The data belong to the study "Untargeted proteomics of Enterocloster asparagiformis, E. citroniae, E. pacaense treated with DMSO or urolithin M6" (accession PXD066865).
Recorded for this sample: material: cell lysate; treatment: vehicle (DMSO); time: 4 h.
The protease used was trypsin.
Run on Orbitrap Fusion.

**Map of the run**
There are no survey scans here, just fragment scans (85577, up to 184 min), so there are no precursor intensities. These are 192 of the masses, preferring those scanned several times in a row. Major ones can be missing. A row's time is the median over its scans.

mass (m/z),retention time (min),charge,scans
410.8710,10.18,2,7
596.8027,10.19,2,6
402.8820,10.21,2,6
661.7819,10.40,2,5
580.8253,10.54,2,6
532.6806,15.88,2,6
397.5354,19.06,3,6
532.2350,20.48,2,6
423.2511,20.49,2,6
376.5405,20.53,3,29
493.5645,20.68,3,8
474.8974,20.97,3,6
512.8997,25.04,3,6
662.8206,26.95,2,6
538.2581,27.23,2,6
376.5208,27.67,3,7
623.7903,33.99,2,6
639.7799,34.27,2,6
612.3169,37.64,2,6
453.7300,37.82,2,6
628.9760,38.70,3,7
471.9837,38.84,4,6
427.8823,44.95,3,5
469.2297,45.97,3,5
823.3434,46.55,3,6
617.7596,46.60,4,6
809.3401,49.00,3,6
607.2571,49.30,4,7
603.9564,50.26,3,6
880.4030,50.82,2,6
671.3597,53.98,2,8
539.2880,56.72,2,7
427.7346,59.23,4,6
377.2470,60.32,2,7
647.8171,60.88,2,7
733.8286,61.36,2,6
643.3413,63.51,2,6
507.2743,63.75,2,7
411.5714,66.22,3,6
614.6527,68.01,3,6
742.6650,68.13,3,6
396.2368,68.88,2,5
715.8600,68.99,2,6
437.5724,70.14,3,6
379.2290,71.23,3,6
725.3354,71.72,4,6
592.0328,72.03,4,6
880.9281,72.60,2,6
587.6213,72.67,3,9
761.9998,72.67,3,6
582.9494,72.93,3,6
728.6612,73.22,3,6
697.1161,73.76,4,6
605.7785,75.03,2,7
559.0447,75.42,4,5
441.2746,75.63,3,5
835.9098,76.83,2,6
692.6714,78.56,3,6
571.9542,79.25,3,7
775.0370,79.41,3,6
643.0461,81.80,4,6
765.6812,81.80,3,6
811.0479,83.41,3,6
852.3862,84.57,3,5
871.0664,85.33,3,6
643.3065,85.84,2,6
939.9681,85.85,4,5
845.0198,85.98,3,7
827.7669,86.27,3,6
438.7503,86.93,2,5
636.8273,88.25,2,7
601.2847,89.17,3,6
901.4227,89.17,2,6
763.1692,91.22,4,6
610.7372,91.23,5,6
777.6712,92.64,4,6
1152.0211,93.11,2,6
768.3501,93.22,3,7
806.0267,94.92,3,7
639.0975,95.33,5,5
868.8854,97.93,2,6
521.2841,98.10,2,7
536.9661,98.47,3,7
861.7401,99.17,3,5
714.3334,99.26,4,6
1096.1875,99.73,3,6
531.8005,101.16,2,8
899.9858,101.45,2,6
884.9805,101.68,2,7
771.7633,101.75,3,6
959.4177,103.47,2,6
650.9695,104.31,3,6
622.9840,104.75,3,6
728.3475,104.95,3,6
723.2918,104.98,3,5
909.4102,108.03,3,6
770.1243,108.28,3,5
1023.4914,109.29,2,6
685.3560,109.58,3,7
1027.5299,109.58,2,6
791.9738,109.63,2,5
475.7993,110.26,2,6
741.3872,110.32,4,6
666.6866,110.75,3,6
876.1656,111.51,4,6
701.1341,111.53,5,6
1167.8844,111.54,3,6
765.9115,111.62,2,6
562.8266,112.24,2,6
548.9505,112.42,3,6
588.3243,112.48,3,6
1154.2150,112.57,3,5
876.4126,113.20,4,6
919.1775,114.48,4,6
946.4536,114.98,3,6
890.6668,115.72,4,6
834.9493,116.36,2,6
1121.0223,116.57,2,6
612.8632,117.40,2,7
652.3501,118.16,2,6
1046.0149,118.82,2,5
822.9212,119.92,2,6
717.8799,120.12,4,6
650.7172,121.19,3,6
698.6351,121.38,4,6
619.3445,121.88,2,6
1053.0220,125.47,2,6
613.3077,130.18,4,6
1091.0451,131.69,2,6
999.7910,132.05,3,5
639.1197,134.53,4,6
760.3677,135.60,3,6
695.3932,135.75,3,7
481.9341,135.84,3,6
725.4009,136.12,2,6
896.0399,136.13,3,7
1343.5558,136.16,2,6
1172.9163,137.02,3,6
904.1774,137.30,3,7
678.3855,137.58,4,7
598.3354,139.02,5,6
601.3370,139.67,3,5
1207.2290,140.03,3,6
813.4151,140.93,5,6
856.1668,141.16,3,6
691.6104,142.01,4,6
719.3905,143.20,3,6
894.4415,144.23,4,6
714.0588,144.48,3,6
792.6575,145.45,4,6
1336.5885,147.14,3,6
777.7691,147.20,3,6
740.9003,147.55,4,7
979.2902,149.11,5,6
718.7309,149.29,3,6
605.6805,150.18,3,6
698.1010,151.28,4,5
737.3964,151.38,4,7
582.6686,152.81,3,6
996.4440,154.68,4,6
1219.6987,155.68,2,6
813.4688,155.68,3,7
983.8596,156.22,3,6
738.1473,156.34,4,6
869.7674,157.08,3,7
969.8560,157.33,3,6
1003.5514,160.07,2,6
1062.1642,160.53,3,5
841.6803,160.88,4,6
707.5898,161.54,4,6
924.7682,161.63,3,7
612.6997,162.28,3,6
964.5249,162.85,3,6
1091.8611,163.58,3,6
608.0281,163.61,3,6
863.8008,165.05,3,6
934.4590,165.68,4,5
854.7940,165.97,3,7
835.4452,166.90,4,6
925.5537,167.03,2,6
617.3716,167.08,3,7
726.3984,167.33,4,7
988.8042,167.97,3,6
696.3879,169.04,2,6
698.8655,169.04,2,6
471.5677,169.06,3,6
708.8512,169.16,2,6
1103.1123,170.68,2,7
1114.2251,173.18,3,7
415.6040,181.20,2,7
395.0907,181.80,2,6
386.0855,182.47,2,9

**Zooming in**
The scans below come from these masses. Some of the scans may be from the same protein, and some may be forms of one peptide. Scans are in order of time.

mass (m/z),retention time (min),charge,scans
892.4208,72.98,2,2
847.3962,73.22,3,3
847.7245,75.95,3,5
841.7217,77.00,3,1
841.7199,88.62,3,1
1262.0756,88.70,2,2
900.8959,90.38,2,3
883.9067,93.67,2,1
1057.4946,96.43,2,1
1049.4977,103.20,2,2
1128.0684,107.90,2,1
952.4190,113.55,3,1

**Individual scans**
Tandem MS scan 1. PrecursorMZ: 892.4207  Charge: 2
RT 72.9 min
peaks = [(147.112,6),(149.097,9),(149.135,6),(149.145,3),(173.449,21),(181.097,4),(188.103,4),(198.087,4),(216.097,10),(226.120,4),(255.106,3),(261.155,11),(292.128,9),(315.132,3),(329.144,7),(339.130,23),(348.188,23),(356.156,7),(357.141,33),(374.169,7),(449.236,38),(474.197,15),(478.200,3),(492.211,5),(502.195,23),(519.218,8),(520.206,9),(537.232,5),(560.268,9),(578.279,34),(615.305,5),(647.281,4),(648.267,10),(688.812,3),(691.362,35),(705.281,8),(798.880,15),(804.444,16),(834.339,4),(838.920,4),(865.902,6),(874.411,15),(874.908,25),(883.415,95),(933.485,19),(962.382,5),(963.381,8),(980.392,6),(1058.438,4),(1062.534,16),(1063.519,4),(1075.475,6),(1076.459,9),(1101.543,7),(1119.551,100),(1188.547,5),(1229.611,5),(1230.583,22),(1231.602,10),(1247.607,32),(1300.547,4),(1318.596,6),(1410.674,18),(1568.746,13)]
Putative peptide: QSGTYQGEEILETSNK [very high]
Peak labels:
m/z 147.112: y1
m/z 188.103: a2
m/z 198.087: b2-H2O
m/z 216.097: b2
m/z 255.106: b3-H2O
m/z 261.155: y2
m/z 292.128: int. YQ
m/z 315.132: int. QGE
m/z 348.188: y3
m/z 356.156: b4-H2O
m/z 357.141: b4-NH3
m/z 374.169: b4
m/z 449.236: y4
m/z 519.218: b5-H2O
m/z 520.206: b5-NH3
m/z 537.232: b5
m/z 560.268: y5-H2O
m/z 578.279: y5
m/z 615.305: y11-H2O++
m/z 647.281: b6-H2O
m/z 648.267: b6-NH3
m/z 691.362: y6
m/z 705.281: b7-NH3
m/z 804.444: y7
m/z 834.339: b8-NH3
m/z 883.415: p-H2O++
m/z 933.485: y8
m/z 962.382: b9-H2O
m/z 963.381: b9-NH3
m/z 980.392: b9
m/z 1062.534: y9
m/z 1075.475: b10-H2O
m/z 1076.459: b10-NH3
m/z 1101.543: y10-H2O
m/z 1119.551: y10
m/z 1188.547: b11-H2O
m/z 1229.611: y11-H2O
m/z 1230.583: y11-NH3
m/z 1247.607: y11
m/z 1318.596: b12-NH3
m/z 1410.674: y12
m/z 1568.746: y14

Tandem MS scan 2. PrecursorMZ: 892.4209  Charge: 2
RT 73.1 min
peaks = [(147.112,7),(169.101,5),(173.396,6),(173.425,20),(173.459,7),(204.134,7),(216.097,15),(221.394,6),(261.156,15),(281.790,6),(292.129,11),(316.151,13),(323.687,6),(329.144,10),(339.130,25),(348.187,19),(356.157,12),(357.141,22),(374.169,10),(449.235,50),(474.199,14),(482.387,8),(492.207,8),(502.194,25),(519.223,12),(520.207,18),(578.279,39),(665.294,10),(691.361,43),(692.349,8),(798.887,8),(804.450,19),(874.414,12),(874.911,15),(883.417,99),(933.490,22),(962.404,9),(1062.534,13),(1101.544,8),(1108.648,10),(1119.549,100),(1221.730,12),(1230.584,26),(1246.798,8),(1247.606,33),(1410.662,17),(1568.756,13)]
The same precursor as scan 1 and at about the same time. Recurring here: scan 1's y6, y7, y8, y9, y10, y11, y12 and y14.
Putative peptide: QSGTYQGEEILETSNK [very high]
Peak labels:
m/z 147.112: y1
m/z 216.097: b2
m/z 261.156: y2
m/z 292.129: int. YQ
m/z 348.187: y3
m/z 356.157: b4-H2O
m/z 357.141: b4-NH3
m/z 374.169: b4
m/z 449.235: y4
m/z 519.223: b5-H2O
m/z 520.207: b5-NH3
m/z 578.279: y5
m/z 665.294: b6
m/z 691.361: y6
m/z 804.450: y7
m/z 883.417: p-H2O++
m/z 933.490: y8
m/z 1062.534: y9
m/z 1101.544: y10-H2O
m/z 1119.549: y10
m/z 1230.584: y11-NH3
m/z 1247.606: y11
m/z 1410.662: y12
m/z 1568.756: y14

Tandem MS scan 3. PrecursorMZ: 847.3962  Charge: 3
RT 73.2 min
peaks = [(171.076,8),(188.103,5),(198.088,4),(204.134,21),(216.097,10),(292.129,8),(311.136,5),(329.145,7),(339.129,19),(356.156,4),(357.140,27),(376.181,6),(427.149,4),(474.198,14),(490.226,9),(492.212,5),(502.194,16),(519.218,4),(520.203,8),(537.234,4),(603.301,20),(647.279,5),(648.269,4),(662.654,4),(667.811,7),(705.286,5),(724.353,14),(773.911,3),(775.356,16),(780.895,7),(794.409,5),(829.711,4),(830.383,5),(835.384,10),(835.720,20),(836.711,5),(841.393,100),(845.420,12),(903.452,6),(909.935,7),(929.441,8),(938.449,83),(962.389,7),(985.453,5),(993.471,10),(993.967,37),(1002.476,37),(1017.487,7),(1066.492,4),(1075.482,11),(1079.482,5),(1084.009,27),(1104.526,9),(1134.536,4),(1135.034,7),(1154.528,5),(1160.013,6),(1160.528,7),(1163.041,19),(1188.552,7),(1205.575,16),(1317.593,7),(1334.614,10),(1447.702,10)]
Against scan 2, this peptide measures about 756.34 Da heavier. Recurring here: scan 2's b2. Shifted by that mass: scan 2's y1 to 903.452 (y9 here), y2 to 1017.487 (y10 here), y3 to 1104.526 (y11 here), y4 to 1205.575 (y12 here), y5 to 1334.614 (y13 here).
Putative peptide: QSGTYQGEEILETSNKGDINGDGK [very high]
Peak labels:
m/z 188.103: a2
m/z 198.088: b2-H2O
m/z 204.134: y2
m/z 216.097: b2
m/z 292.129: int. YQ
m/z 356.156: b4-H2O
m/z 357.140: b4-NH3
m/z 376.181: y4
m/z 490.226: y5
m/z 519.218: b5-H2O
m/z 520.203: b5-NH3
m/z 537.234: b5
m/z 603.301: y6
m/z 647.279: b6-H2O
m/z 667.811: y13++
m/z 705.286: b7-NH3
m/z 724.353: y14++
m/z 775.356: y8
m/z 780.895: y15++
m/z 841.393: p-H2O+++
m/z 845.420: y16++
m/z 903.452: y9
m/z 909.935: y17++
m/z 929.441: y18-H2O++
m/z 938.449: y18++
m/z 962.389: b9-H2O
m/z 993.471: y19-H2O++
m/z 993.967: y19-NH3++
m/z 1002.476: y19++
m/z 1017.487: y10
m/z 1084.009: y20++
m/z 1104.526: y11
m/z 1134.536: y21++
m/z 1135.034: y21++ isotope
m/z 1154.528: y22-NH3++
m/z 1160.013: b22-H2O++
m/z 1163.041: y22++
m/z 1188.552: b11-H2O
m/z 1205.575: y12
m/z 1317.593: b12-H2O
m/z 1334.614: y13
m/z 1447.702: y14

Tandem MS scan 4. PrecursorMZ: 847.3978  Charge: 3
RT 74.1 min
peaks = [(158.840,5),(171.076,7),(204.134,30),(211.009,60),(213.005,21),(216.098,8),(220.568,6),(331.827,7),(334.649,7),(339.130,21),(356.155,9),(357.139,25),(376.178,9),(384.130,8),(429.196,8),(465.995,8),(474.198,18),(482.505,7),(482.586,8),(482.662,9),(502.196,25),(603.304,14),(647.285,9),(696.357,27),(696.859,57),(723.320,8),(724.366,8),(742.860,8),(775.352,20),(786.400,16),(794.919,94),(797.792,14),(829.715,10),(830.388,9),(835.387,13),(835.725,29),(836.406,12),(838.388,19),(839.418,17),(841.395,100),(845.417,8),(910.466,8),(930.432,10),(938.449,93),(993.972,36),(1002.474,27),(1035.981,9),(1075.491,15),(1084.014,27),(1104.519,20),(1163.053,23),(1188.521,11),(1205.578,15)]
The same precursor as scan 3. Shared peaks include that scan's y11, y12, y14++, y16++, y18++, y19++, y20++ and y22++.
Putative peptide: QSGTYQGEEILETSNKGDINGDGK [very high]
Peak labels:
m/z 204.134: y2
m/z 216.098: b2
m/z 356.155: b4-H2O
m/z 357.139: b4-NH3
m/z 376.178: y4
m/z 429.196: int. GEEI
m/z 603.304: y6
m/z 647.285: b6-H2O
m/z 724.366: y14++
m/z 775.352: y8
m/z 836.406: y16-H2O++
m/z 841.395: p-H2O+++
m/z 845.417: y16++
m/z 938.449: y18++
m/z 993.972: y19-NH3++
m/z 1002.474: y19++
m/z 1075.491: y20-NH3++
m/z 1084.014: y20++
m/z 1104.519: y11
m/z 1163.053: y22++
m/z 1188.521: b23-H2O++
m/z 1205.578: y12

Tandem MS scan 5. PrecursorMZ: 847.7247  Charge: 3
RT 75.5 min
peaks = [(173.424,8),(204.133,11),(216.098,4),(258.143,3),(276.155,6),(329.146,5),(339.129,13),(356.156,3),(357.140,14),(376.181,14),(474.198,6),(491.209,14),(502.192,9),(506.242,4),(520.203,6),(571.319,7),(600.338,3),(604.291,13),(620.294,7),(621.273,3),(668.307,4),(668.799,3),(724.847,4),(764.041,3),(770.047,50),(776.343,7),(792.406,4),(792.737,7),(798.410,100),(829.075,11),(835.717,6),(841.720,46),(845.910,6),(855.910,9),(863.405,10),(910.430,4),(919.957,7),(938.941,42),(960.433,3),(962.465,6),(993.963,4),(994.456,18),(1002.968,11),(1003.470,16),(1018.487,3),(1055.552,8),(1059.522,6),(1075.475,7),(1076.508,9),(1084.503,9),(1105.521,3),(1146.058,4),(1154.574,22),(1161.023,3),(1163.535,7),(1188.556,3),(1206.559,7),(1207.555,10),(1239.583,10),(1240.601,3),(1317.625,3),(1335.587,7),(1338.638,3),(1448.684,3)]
Against scan 4, this peptide measures about 0.98 Da heavier. Shared peaks include that scan's b2, y2 and y4. Shifted by that mass, divided by the ion's charge: that scan's y6 to 604.291, y8 to 776.343, y11 to 1105.521, y14++ to 724.847, y16++ to 845.910.
Putative peptide: QSGTYQGEEILETSNKGDIN(deam)GDGK [very high]
Peak labels:
m/z 204.133: y2
m/z 216.098: b2
m/z 356.156: b4-H2O
m/z 357.140: b4-NH3
m/z 376.181: y4
m/z 491.209: y5
m/z 520.203: b5-NH3
m/z 604.291: y6
m/z 668.307: y13++
m/z 724.847: y14++
m/z 776.343: y8
m/z 841.720: p-H2O+++
m/z 845.910: y16++
m/z 910.430: y17++
m/z 938.941: y18++
m/z 960.433: b18-H2O++
m/z 993.963: y19-H2O++
m/z 994.456: y19-NH3++
m/z 1002.968: y19++
m/z 1003.470: y19++ isotope
m/z 1018.487: y10
m/z 1075.475: b10-H2O
m/z 1084.503: y20++
m/z 1105.521: y11
m/z 1163.535: y22++
m/z 1188.556: b11-H2O
m/z 1206.559: b11
m/z 1207.555: b11 isotope
m/z 1448.684: y14

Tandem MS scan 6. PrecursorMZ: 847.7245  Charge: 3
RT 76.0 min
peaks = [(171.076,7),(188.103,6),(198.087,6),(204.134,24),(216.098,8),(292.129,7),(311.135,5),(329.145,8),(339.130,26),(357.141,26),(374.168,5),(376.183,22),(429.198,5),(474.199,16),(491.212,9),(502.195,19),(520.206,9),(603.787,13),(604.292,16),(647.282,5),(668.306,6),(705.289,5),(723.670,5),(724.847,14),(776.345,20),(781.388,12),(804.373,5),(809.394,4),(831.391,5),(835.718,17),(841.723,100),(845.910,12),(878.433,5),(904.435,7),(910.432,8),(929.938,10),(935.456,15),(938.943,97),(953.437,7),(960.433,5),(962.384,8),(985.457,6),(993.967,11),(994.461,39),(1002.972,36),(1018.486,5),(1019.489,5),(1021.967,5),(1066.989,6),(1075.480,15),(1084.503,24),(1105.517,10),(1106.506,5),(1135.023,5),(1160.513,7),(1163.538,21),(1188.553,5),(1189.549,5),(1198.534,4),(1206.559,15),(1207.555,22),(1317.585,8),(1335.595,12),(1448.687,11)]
Same precursor as scan 5. Shared peaks include that scan's y14, y14++, y16++, y17++, y18++, y19++, y20++ and y22++.
Putative peptide: QSGTYQGEEILETSNKGDIN(deam)GDGK [very high]
Peak labels:
m/z 188.103: a2
m/z 198.087: b2-H2O
m/z 204.134: y2
m/z 216.098: b2
m/z 292.129: int. YQ
m/z 357.141: b4-NH3
m/z 374.168: b4
m/z 376.183: y4
m/z 429.198: int. GEEI
m/z 491.212: y5
m/z 520.206: b5-NH3
m/z 603.787: y12++
m/z 604.292: y6
m/z 647.282: b6-H2O
m/z 668.306: y13++
m/z 705.289: b7-NH3
m/z 724.847: y14++
m/z 776.345: y8
m/z 781.388: y15++
m/z 841.723: p-H2O+++
m/z 845.910: y16++
m/z 904.435: y9
m/z 910.432: y17++
m/z 929.938: y18-H2O++
m/z 938.943: y18++
m/z 960.433: b18-H2O++
m/z 962.384: b9-H2O
m/z 993.967: y19-H2O++
m/z 994.461: y19-NH3++
m/z 1002.972: y19++
m/z 1018.486: y10
m/z 1019.489: y10 isotope
m/z 1075.480: b10-H2O
m/z 1084.503: y20++
m/z 1105.517: y11
m/z 1135.023: y21++
m/z 1160.513: b22-H2O++
m/z 1163.538: y22++
m/z 1188.553: b11-H2O
m/z 1189.549: b11-NH3
m/z 1198.534: y23-NH3++
m/z 1206.559: b11
m/z 1207.555: b11 isotope
m/z 1317.585: b12-H2O
m/z 1335.595: b12
m/z 1448.687: y14

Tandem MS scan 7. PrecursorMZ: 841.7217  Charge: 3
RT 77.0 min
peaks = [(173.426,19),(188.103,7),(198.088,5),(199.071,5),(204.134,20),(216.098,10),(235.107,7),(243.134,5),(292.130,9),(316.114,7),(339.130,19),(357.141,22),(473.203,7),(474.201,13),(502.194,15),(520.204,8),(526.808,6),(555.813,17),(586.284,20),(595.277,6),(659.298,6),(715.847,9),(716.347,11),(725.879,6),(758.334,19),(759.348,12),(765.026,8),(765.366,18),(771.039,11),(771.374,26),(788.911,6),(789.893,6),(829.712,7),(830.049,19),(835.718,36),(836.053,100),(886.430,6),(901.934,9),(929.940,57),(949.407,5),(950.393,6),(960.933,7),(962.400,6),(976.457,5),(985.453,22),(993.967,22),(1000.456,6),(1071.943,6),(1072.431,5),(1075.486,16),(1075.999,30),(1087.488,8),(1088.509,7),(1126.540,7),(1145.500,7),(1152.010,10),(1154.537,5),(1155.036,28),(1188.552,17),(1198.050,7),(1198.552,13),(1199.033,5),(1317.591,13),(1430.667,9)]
Against scan 3, the neutral mass is about 17.02 Da lighter. Recurring here: scan 3's b2 and y2. Moved by the same mass: scan 3's y5 to 473.203, y6 to 586.284, y8 to 758.334, y9 to 886.430, y10 to 1000.456.
Putative peptide: QSGTYQGEEILETSNKGDIN(-nh3)GDGK [moderate]
Peak labels:
m/z 188.103: a2
m/z 198.088: b2-H2O
m/z 199.071: b2-NH3
m/z 204.134: y2
m/z 216.098: b2
m/z 243.134: int. EI
m/z 292.130: int. YQ
m/z 316.114: int. GEE
m/z 357.141: b4-NH3
m/z 473.203: y5
m/z 520.204: b5-NH3
m/z 586.284: y6
m/z 659.298: y13++
m/z 715.847: y14++
m/z 716.347: y14++ isotope
m/z 758.334: y8
m/z 835.718: p-H2O+++
m/z 836.053: p-NH3+++
m/z 886.430: y9
m/z 929.940: y18++
m/z 960.933: b18-NH3++
m/z 962.400: b9-H2O
m/z 985.453: y19-NH3++
m/z 993.967: y19++
m/z 1000.456: y10
m/z 1075.486: y20++
m/z 1087.488: y11
m/z 1152.010: b22-NH3++
m/z 1154.537: y22++
m/z 1188.552: y12
m/z 1198.050: y23++
m/z 1198.552: y23++ isotope
m/z 1317.591: y13
m/z 1430.667: y14

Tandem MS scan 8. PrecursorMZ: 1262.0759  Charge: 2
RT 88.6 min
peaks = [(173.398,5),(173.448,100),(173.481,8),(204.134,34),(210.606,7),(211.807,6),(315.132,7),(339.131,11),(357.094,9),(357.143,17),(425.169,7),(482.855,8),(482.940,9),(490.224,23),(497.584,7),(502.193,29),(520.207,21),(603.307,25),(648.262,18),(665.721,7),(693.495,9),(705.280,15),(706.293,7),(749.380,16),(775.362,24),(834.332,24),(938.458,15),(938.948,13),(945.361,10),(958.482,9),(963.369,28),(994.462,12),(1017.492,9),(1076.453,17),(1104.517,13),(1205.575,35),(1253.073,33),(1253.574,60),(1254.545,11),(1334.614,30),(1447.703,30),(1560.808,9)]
Compared with scan 3, the neutral mass is about 17.03 Da lighter. Recurring here: scan 3's y6, y8, y10, y11, y12, y13, y14 and y18++. Moved by the same mass: scan 3's b5 to 520.207.
Putative peptide: (pyro)-QSGTYQGEEILETSNKGDINGDGK [very high]
Peak labels:
m/z 204.134: y2
m/z 315.132: int. QGE
m/z 339.131: b4-H2O
m/z 357.143: b4
m/z 490.224: y5
m/z 502.193: b5-H2O
m/z 520.207: b5
m/z 603.307: y6
m/z 648.262: b6
m/z 705.280: b7
m/z 775.362: y8
m/z 834.332: b8
m/z 938.458: y18++
m/z 945.361: b9-H2O
m/z 963.369: b9
m/z 1017.492: y10
m/z 1076.453: b10
m/z 1104.517: y11
m/z 1205.575: y12
m/z 1253.073: p-H2O++
m/z 1253.574: p-NH3++
m/z 1334.614: y13
m/z 1447.703: y14
m/z 1560.808: y15

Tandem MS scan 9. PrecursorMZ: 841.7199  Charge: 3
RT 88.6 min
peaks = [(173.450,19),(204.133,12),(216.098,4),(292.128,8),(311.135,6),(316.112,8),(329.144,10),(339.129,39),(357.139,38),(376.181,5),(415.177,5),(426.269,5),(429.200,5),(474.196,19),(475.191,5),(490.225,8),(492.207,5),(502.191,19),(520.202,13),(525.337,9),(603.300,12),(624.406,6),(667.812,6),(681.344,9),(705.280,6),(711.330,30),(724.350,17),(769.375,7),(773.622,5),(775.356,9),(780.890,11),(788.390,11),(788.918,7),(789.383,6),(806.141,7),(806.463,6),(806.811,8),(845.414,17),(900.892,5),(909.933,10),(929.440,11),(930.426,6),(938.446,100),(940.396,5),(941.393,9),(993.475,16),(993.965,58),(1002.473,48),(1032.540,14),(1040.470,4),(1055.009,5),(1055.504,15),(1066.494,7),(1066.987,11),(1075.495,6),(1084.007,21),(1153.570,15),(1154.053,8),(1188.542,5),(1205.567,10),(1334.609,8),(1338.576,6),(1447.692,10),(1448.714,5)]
The same neutral mass as scan 8, in a different charge state and at about the same time. Recurring here: scan 8's y2, y5, y6, y8, y12, y13, y14 and y18++.
Putative peptide: (pyro)-QSGTYQGEEILETSNKGDINGDGK [very high]
Peak labels:
m/z 204.133: y2
m/z 292.128: int. YQ
m/z 316.112: int. GEE
m/z 329.144: a4
m/z 339.129: b4-H2O
m/z 357.139: b4
m/z 376.181: y4
m/z 490.225: y5
m/z 492.207: a5
m/z 502.191: b5-H2O
m/z 520.202: b5
m/z 603.300: y6
m/z 667.812: y13++
m/z 705.280: b7
m/z 724.350: y14++
m/z 775.356: y8
m/z 780.890: y15++
m/z 845.414: y16++
m/z 909.933: y17++
m/z 929.440: y18-H2O++
m/z 938.446: y18++
m/z 993.475: y19-H2O++
m/z 993.965: y19-NH3++
m/z 1002.473: y19++
m/z 1075.495: y20-NH3++
m/z 1084.007: y20++
m/z 1188.542: y12-NH3
m/z 1205.567: y12
m/z 1334.609: y13
m/z 1447.692: y14

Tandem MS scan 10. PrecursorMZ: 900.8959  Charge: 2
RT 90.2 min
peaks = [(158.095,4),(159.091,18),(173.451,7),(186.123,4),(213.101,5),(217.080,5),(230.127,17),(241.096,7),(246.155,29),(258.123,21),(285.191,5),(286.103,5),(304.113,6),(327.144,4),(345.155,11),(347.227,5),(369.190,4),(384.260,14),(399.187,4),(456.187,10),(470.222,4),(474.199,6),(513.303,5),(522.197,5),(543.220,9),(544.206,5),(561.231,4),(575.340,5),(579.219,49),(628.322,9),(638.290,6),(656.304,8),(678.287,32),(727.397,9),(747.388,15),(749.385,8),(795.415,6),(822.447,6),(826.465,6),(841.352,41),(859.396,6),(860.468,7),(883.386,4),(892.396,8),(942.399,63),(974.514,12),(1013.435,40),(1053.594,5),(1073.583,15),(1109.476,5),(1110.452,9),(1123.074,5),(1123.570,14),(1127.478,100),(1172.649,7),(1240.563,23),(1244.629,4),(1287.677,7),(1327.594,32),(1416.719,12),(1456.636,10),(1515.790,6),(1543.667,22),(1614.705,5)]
Putative peptide: WASESINATYVGC[+58.0055]DAR [high]
Peak labels:
m/z 159.091: imm. W
m/z 217.080: int. SE
m/z 230.127: a2
m/z 246.155: y2
m/z 258.123: b2
m/z 286.103: int. SES-H2O
m/z 304.113: int. SES
m/z 327.144: b3-H2O
m/z 345.155: b3
m/z 456.187: b4-H2O
m/z 474.199: b4
m/z 522.197: y4
m/z 543.220: b5-H2O
m/z 561.231: b5
m/z 579.219: y5
m/z 656.304: b6-H2O
m/z 678.287: y6
m/z 841.352: y7
m/z 859.396: b8
m/z 942.399: y8
m/z 1013.435: y9
m/z 1109.476: y10-H2O
m/z 1110.452: y10-NH3
m/z 1127.478: y10
m/z 1240.563: y11
m/z 1327.594: y12
m/z 1456.636: y13
m/z 1543.667: y14
m/z 1614.705: y15

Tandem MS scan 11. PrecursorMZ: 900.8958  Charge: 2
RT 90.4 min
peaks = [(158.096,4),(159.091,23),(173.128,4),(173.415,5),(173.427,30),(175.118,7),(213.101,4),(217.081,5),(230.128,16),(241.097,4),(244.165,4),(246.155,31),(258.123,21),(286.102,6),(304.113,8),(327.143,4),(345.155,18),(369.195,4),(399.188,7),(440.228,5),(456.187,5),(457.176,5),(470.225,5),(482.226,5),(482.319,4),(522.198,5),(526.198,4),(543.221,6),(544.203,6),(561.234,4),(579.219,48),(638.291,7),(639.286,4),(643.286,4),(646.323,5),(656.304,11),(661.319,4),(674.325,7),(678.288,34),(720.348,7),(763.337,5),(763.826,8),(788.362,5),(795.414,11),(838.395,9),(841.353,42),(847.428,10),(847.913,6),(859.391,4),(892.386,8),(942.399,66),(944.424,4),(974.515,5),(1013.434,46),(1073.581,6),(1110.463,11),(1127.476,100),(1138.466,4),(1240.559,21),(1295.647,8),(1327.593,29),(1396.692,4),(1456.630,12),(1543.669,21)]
Same precursor as scan 10 and at about the same time. Recurring here: that scan's y7, y8, y9, y10, y11, y12, y13 and y14.
Putative peptide: WASESINATYVGC[+58.0055]DAR [high]
Peak labels:
m/z 159.091: imm. W
m/z 175.118: y1
m/z 217.081: int. SE
m/z 230.128: a2
m/z 246.155: y2
m/z 258.123: b2
m/z 286.102: int. SES-H2O
m/z 304.113: int. SES
m/z 327.143: b3-H2O
m/z 345.155: b3
m/z 456.187: b4-H2O
m/z 522.198: y4
m/z 543.221: b5-H2O
m/z 561.234: b5
m/z 579.219: y5
m/z 656.304: b6-H2O
m/z 678.288: y6
m/z 763.337: y14-H2O++
m/z 763.826: y14-NH3++
m/z 788.362: b7
m/z 841.353: y7
m/z 859.391: b8
m/z 892.386: p-NH3++
m/z 942.399: y8
m/z 1013.434: y9
m/z 1110.463: y10-NH3
m/z 1127.476: y10
m/z 1240.559: y11
m/z 1327.593: y12
m/z 1456.630: y13
m/z 1543.669: y14

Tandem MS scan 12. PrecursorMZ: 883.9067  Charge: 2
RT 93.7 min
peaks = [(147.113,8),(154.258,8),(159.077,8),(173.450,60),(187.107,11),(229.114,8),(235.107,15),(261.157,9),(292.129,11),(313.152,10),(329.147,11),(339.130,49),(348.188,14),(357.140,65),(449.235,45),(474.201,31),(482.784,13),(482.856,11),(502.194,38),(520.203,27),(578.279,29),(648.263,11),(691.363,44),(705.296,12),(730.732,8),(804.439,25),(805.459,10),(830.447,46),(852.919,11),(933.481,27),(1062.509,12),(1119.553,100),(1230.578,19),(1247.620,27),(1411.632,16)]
Relative to scan 1, this peptide measures about 17.03 Da lighter. The peaks in common include that scan's y3, y4, y5, y6, y7, y8, y10 and y11. Moved by the same mass: that scan's b4 to 357.140, b5 to 520.203.
Putative peptide: (pyro)-QSGTYQGEEILETSNK [very high]
Peak labels:
m/z 147.113: y1
m/z 159.077: int. GT
m/z 261.157: y2
m/z 292.129: int. YQ
m/z 329.147: a4
m/z 339.130: b4-H2O
m/z 348.188: y3
m/z 357.140: b4
m/z 449.235: y4
m/z 502.194: b5-H2O
m/z 520.203: b5
m/z 578.279: y5
m/z 648.263: b6
m/z 691.363: y6
m/z 804.439: y7
m/z 933.481: y8
m/z 1119.553: y10
m/z 1230.578: y11-NH3
m/z 1247.620: y11

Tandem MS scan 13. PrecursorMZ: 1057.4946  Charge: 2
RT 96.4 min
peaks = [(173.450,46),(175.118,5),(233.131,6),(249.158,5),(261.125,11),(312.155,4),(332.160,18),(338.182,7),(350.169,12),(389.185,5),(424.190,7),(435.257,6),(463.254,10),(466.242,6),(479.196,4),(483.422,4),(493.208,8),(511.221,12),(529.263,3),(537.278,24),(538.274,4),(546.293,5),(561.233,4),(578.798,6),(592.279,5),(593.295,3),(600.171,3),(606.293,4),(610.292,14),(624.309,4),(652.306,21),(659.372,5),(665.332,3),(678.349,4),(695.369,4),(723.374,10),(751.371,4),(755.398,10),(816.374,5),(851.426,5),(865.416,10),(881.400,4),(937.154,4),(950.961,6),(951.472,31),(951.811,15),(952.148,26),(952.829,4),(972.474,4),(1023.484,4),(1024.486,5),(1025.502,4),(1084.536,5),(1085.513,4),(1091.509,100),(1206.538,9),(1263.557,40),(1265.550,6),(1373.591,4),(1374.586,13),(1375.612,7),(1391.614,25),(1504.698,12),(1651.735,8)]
Putative peptide: VSYIM(ox)IQGDPENVDAQYR [very high]
Peak labels:
m/z 175.118: y1
m/z 233.131: int. IM(ox)-CO
m/z 261.125: int. IM(ox)
m/z 332.160: b3-H2O
m/z 338.182: y2
m/z 350.169: b3
m/z 389.185: int. M(ox)IQ
m/z 424.190: int. YIM(ox)
m/z 435.257: a4
m/z 463.254: b4
m/z 466.242: y3
m/z 511.221: int. SYIM(ox)
m/z 537.278: y4
m/z 546.293: b5-CH4SO
m/z 592.279: b5-H2O
m/z 610.292: b5
m/z 652.306: y5
m/z 659.372: b6-CH4SO
m/z 723.374: b6
m/z 751.371: y6
m/z 851.426: b7
m/z 865.416: y7
m/z 1023.484: b9
m/z 1024.486: b9 isotope
m/z 1025.502: p-CH4SO++
m/z 1091.509: y9
m/z 1206.538: y10
m/z 1263.557: y11
m/z 1373.591: y12-H2O
m/z 1374.586: y12-NH3
m/z 1391.614: y12
m/z 1504.698: y13
m/z 1651.735: y14

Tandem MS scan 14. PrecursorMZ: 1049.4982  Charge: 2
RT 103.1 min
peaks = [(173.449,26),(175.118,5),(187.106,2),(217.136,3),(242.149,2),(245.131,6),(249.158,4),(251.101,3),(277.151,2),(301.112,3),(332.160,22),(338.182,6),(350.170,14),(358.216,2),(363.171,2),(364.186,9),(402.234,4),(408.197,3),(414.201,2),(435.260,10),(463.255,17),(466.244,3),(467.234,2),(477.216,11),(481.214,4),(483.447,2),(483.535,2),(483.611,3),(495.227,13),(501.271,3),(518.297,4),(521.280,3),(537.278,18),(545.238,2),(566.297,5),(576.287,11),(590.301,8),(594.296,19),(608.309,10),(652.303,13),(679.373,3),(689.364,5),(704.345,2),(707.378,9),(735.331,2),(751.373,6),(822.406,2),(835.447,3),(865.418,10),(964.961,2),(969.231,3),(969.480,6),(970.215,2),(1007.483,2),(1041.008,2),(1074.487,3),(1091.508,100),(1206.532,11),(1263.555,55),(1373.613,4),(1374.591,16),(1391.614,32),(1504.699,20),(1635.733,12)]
Compared with scan 13, this peptide measures about 15.99 Da lighter. Shared peaks include scan 13's y5, y6, y7, y9, y10, y11, y12 and y13. Shifted by that mass: that scan's b5 to 594.296, b6 to 707.378, b9 to 1007.483, y14 to 1635.733.
Putative peptide: VSYIMIQGDPENVDAQYR [very high]
Peak labels:
m/z 175.118: y1
m/z 187.106: b2
m/z 217.136: int. IM-CO
m/z 242.149: int. IQ
m/z 245.131: int. IM
m/z 251.101: int. SY
m/z 301.112: int. QGD
m/z 332.160: b3-H2O
m/z 338.182: y2
m/z 350.170: b3
m/z 358.216: int. IMI
m/z 364.186: int. SYI
m/z 408.197: int. YIM
m/z 414.201: int. IQGD
m/z 435.260: a4
m/z 463.255: b4
m/z 466.244: y3
m/z 495.227: int. SYIM
m/z 521.280: int. YIMI
m/z 537.278: y4
m/z 566.297: a5
m/z 576.287: b5-H2O
m/z 594.296: b5
m/z 652.303: y5
m/z 689.364: b6-H2O
m/z 707.378: b6
m/z 751.373: y6
m/z 865.418: y7
m/z 1007.483: b9
m/z 1074.487: y9-NH3
m/z 1091.508: y9
m/z 1206.532: y10
m/z 1263.555: y11
m/z 1373.613: y12-H2O
m/z 1374.591: y12-NH3
m/z 1391.614: y12
m/z 1504.699: y13
m/z 1635.733: y14

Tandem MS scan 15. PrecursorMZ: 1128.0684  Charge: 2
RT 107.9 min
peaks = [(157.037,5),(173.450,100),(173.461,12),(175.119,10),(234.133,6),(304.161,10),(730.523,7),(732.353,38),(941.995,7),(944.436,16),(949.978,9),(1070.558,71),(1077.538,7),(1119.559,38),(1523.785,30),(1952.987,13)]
Putative peptide: DAGIPVVFINREPDVAEEER [high]
Peak labels:
m/z 175.119: y1
m/z 304.161: y2
m/z 732.353: y6
m/z 944.436: y8
m/z 949.978: y16++
m/z 1070.558: y19++
m/z 1119.559: p-NH3++
m/z 1523.785: b14

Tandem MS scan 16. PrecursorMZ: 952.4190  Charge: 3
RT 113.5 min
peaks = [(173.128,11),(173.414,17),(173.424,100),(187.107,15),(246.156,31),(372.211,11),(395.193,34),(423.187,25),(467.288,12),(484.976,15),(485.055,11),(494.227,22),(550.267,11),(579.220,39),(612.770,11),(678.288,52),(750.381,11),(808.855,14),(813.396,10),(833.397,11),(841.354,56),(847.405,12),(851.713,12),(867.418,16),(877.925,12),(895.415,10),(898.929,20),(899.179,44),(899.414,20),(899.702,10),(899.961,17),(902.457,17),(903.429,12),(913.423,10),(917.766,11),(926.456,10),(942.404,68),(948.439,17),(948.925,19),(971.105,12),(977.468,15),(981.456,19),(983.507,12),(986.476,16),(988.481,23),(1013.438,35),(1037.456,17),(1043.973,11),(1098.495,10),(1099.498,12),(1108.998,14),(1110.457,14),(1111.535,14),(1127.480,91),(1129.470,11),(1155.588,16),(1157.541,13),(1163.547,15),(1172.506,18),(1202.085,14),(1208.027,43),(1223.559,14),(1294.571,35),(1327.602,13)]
Compared with scan 10, the neutral mass is about 1054.46 Da heavier. Recurring here: that scan's y2, y5, y6, y7, y8, y9, y10 and y12.
Putative peptide: EPDVAEEERWASESINATYVGC[+58.0055]DAR [high]
Peak labels:
m/z 246.156: y2
m/z 423.187: b4-H2O
m/z 494.227: b5-H2O
m/z 579.220: y5
m/z 612.770: b10-NH3++
m/z 678.288: y6
m/z 841.354: y7
m/z 942.404: y8
m/z 948.439: b17-H2O++
m/z 948.925: b17-NH3++
m/z 1013.438: y9
m/z 1037.456: b9-H2O
m/z 1110.457: y10-NH3
m/z 1127.480: y10
m/z 1172.506: y20++
m/z 1208.027: y21++
m/z 1294.571: b11-H2O
m/z 1327.602: y12

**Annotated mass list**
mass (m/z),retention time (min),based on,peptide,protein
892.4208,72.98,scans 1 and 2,QSGTYQGEEILETSNK,D-galactose/methyl-galactoside binding periplasmic protein MglB (A0A3E2VFC3)
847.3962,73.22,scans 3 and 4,QSGTYQGEEILETSNKGDINGDGK,D-galactose/methyl-galactoside binding periplasmic protein MglB (A0A3E2VFC3)
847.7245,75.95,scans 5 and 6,QSGTYQGEEILETSNKGDIN(deam)GDGK,D-galactose/methyl-galactoside binding periplasmic protein MglB (A0A3E2VFC3)
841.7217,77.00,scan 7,QSGTYQGEEILETSNKGDIN(-nh3)GDGK (uncertain),"D-galactose/methyl-galactoside binding periplasmic protein MglB (A0A3E2VFC3), if the peptide is right"
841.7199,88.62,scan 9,(pyro)-QSGTYQGEEILETSNKGDINGDGK,D-galactose/methyl-galactoside binding periplasmic protein MglB (A0A3E2VFC3)
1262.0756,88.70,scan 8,(pyro)-QSGTYQGEEILETSNKGDINGDGK,D-galactose/methyl-galactoside binding periplasmic protein MglB (A0A3E2VFC3)
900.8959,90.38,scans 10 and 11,WASESINATYVGC[+58.0055]DAR,D-galactose/methyl-galactoside binding periplasmic protein MglB (A0A3E2VFC3)
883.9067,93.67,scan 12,(pyro)-QSGTYQGEEILETSNK,D-galactose/methyl-galactoside binding periplasmic protein MglB (A0A3E2VFC3)
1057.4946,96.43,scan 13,VSYIM(ox)IQGDPENVDAQYR,D-galactose/methyl-galactoside binding periplasmic protein MglB (A0A3E2VFC3)
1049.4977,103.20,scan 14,VSYIMIQGDPENVDAQYR,D-galactose/methyl-galactoside binding periplasmic protein MglB (A0A3E2VFC3)
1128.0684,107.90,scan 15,DAGIPVVFINREPDVAEEER,D-galactose/methyl-galactoside binding periplasmic protein MglB (A0A3E2VFC3)
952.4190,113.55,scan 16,EPDVAEEERWASESINATYVGC[+58.0055]DAR,D-galactose/methyl-galactoside binding periplasmic protein MglB (A0A3E2VFC3)

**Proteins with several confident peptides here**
- Scans 1, 2, 3, 4, 5, 6, 8, 9, 10, 11, 12, 13, 14, 15 and 16: 6 peptides of D-galactose/methyl-galactoside binding periplasmic protein MglB (ABID13_000051, A0A3E2VFC3, Enterocloster citroniae). These scans cover residues 152-229 of its 375 residues. Scan 7 may belong here too.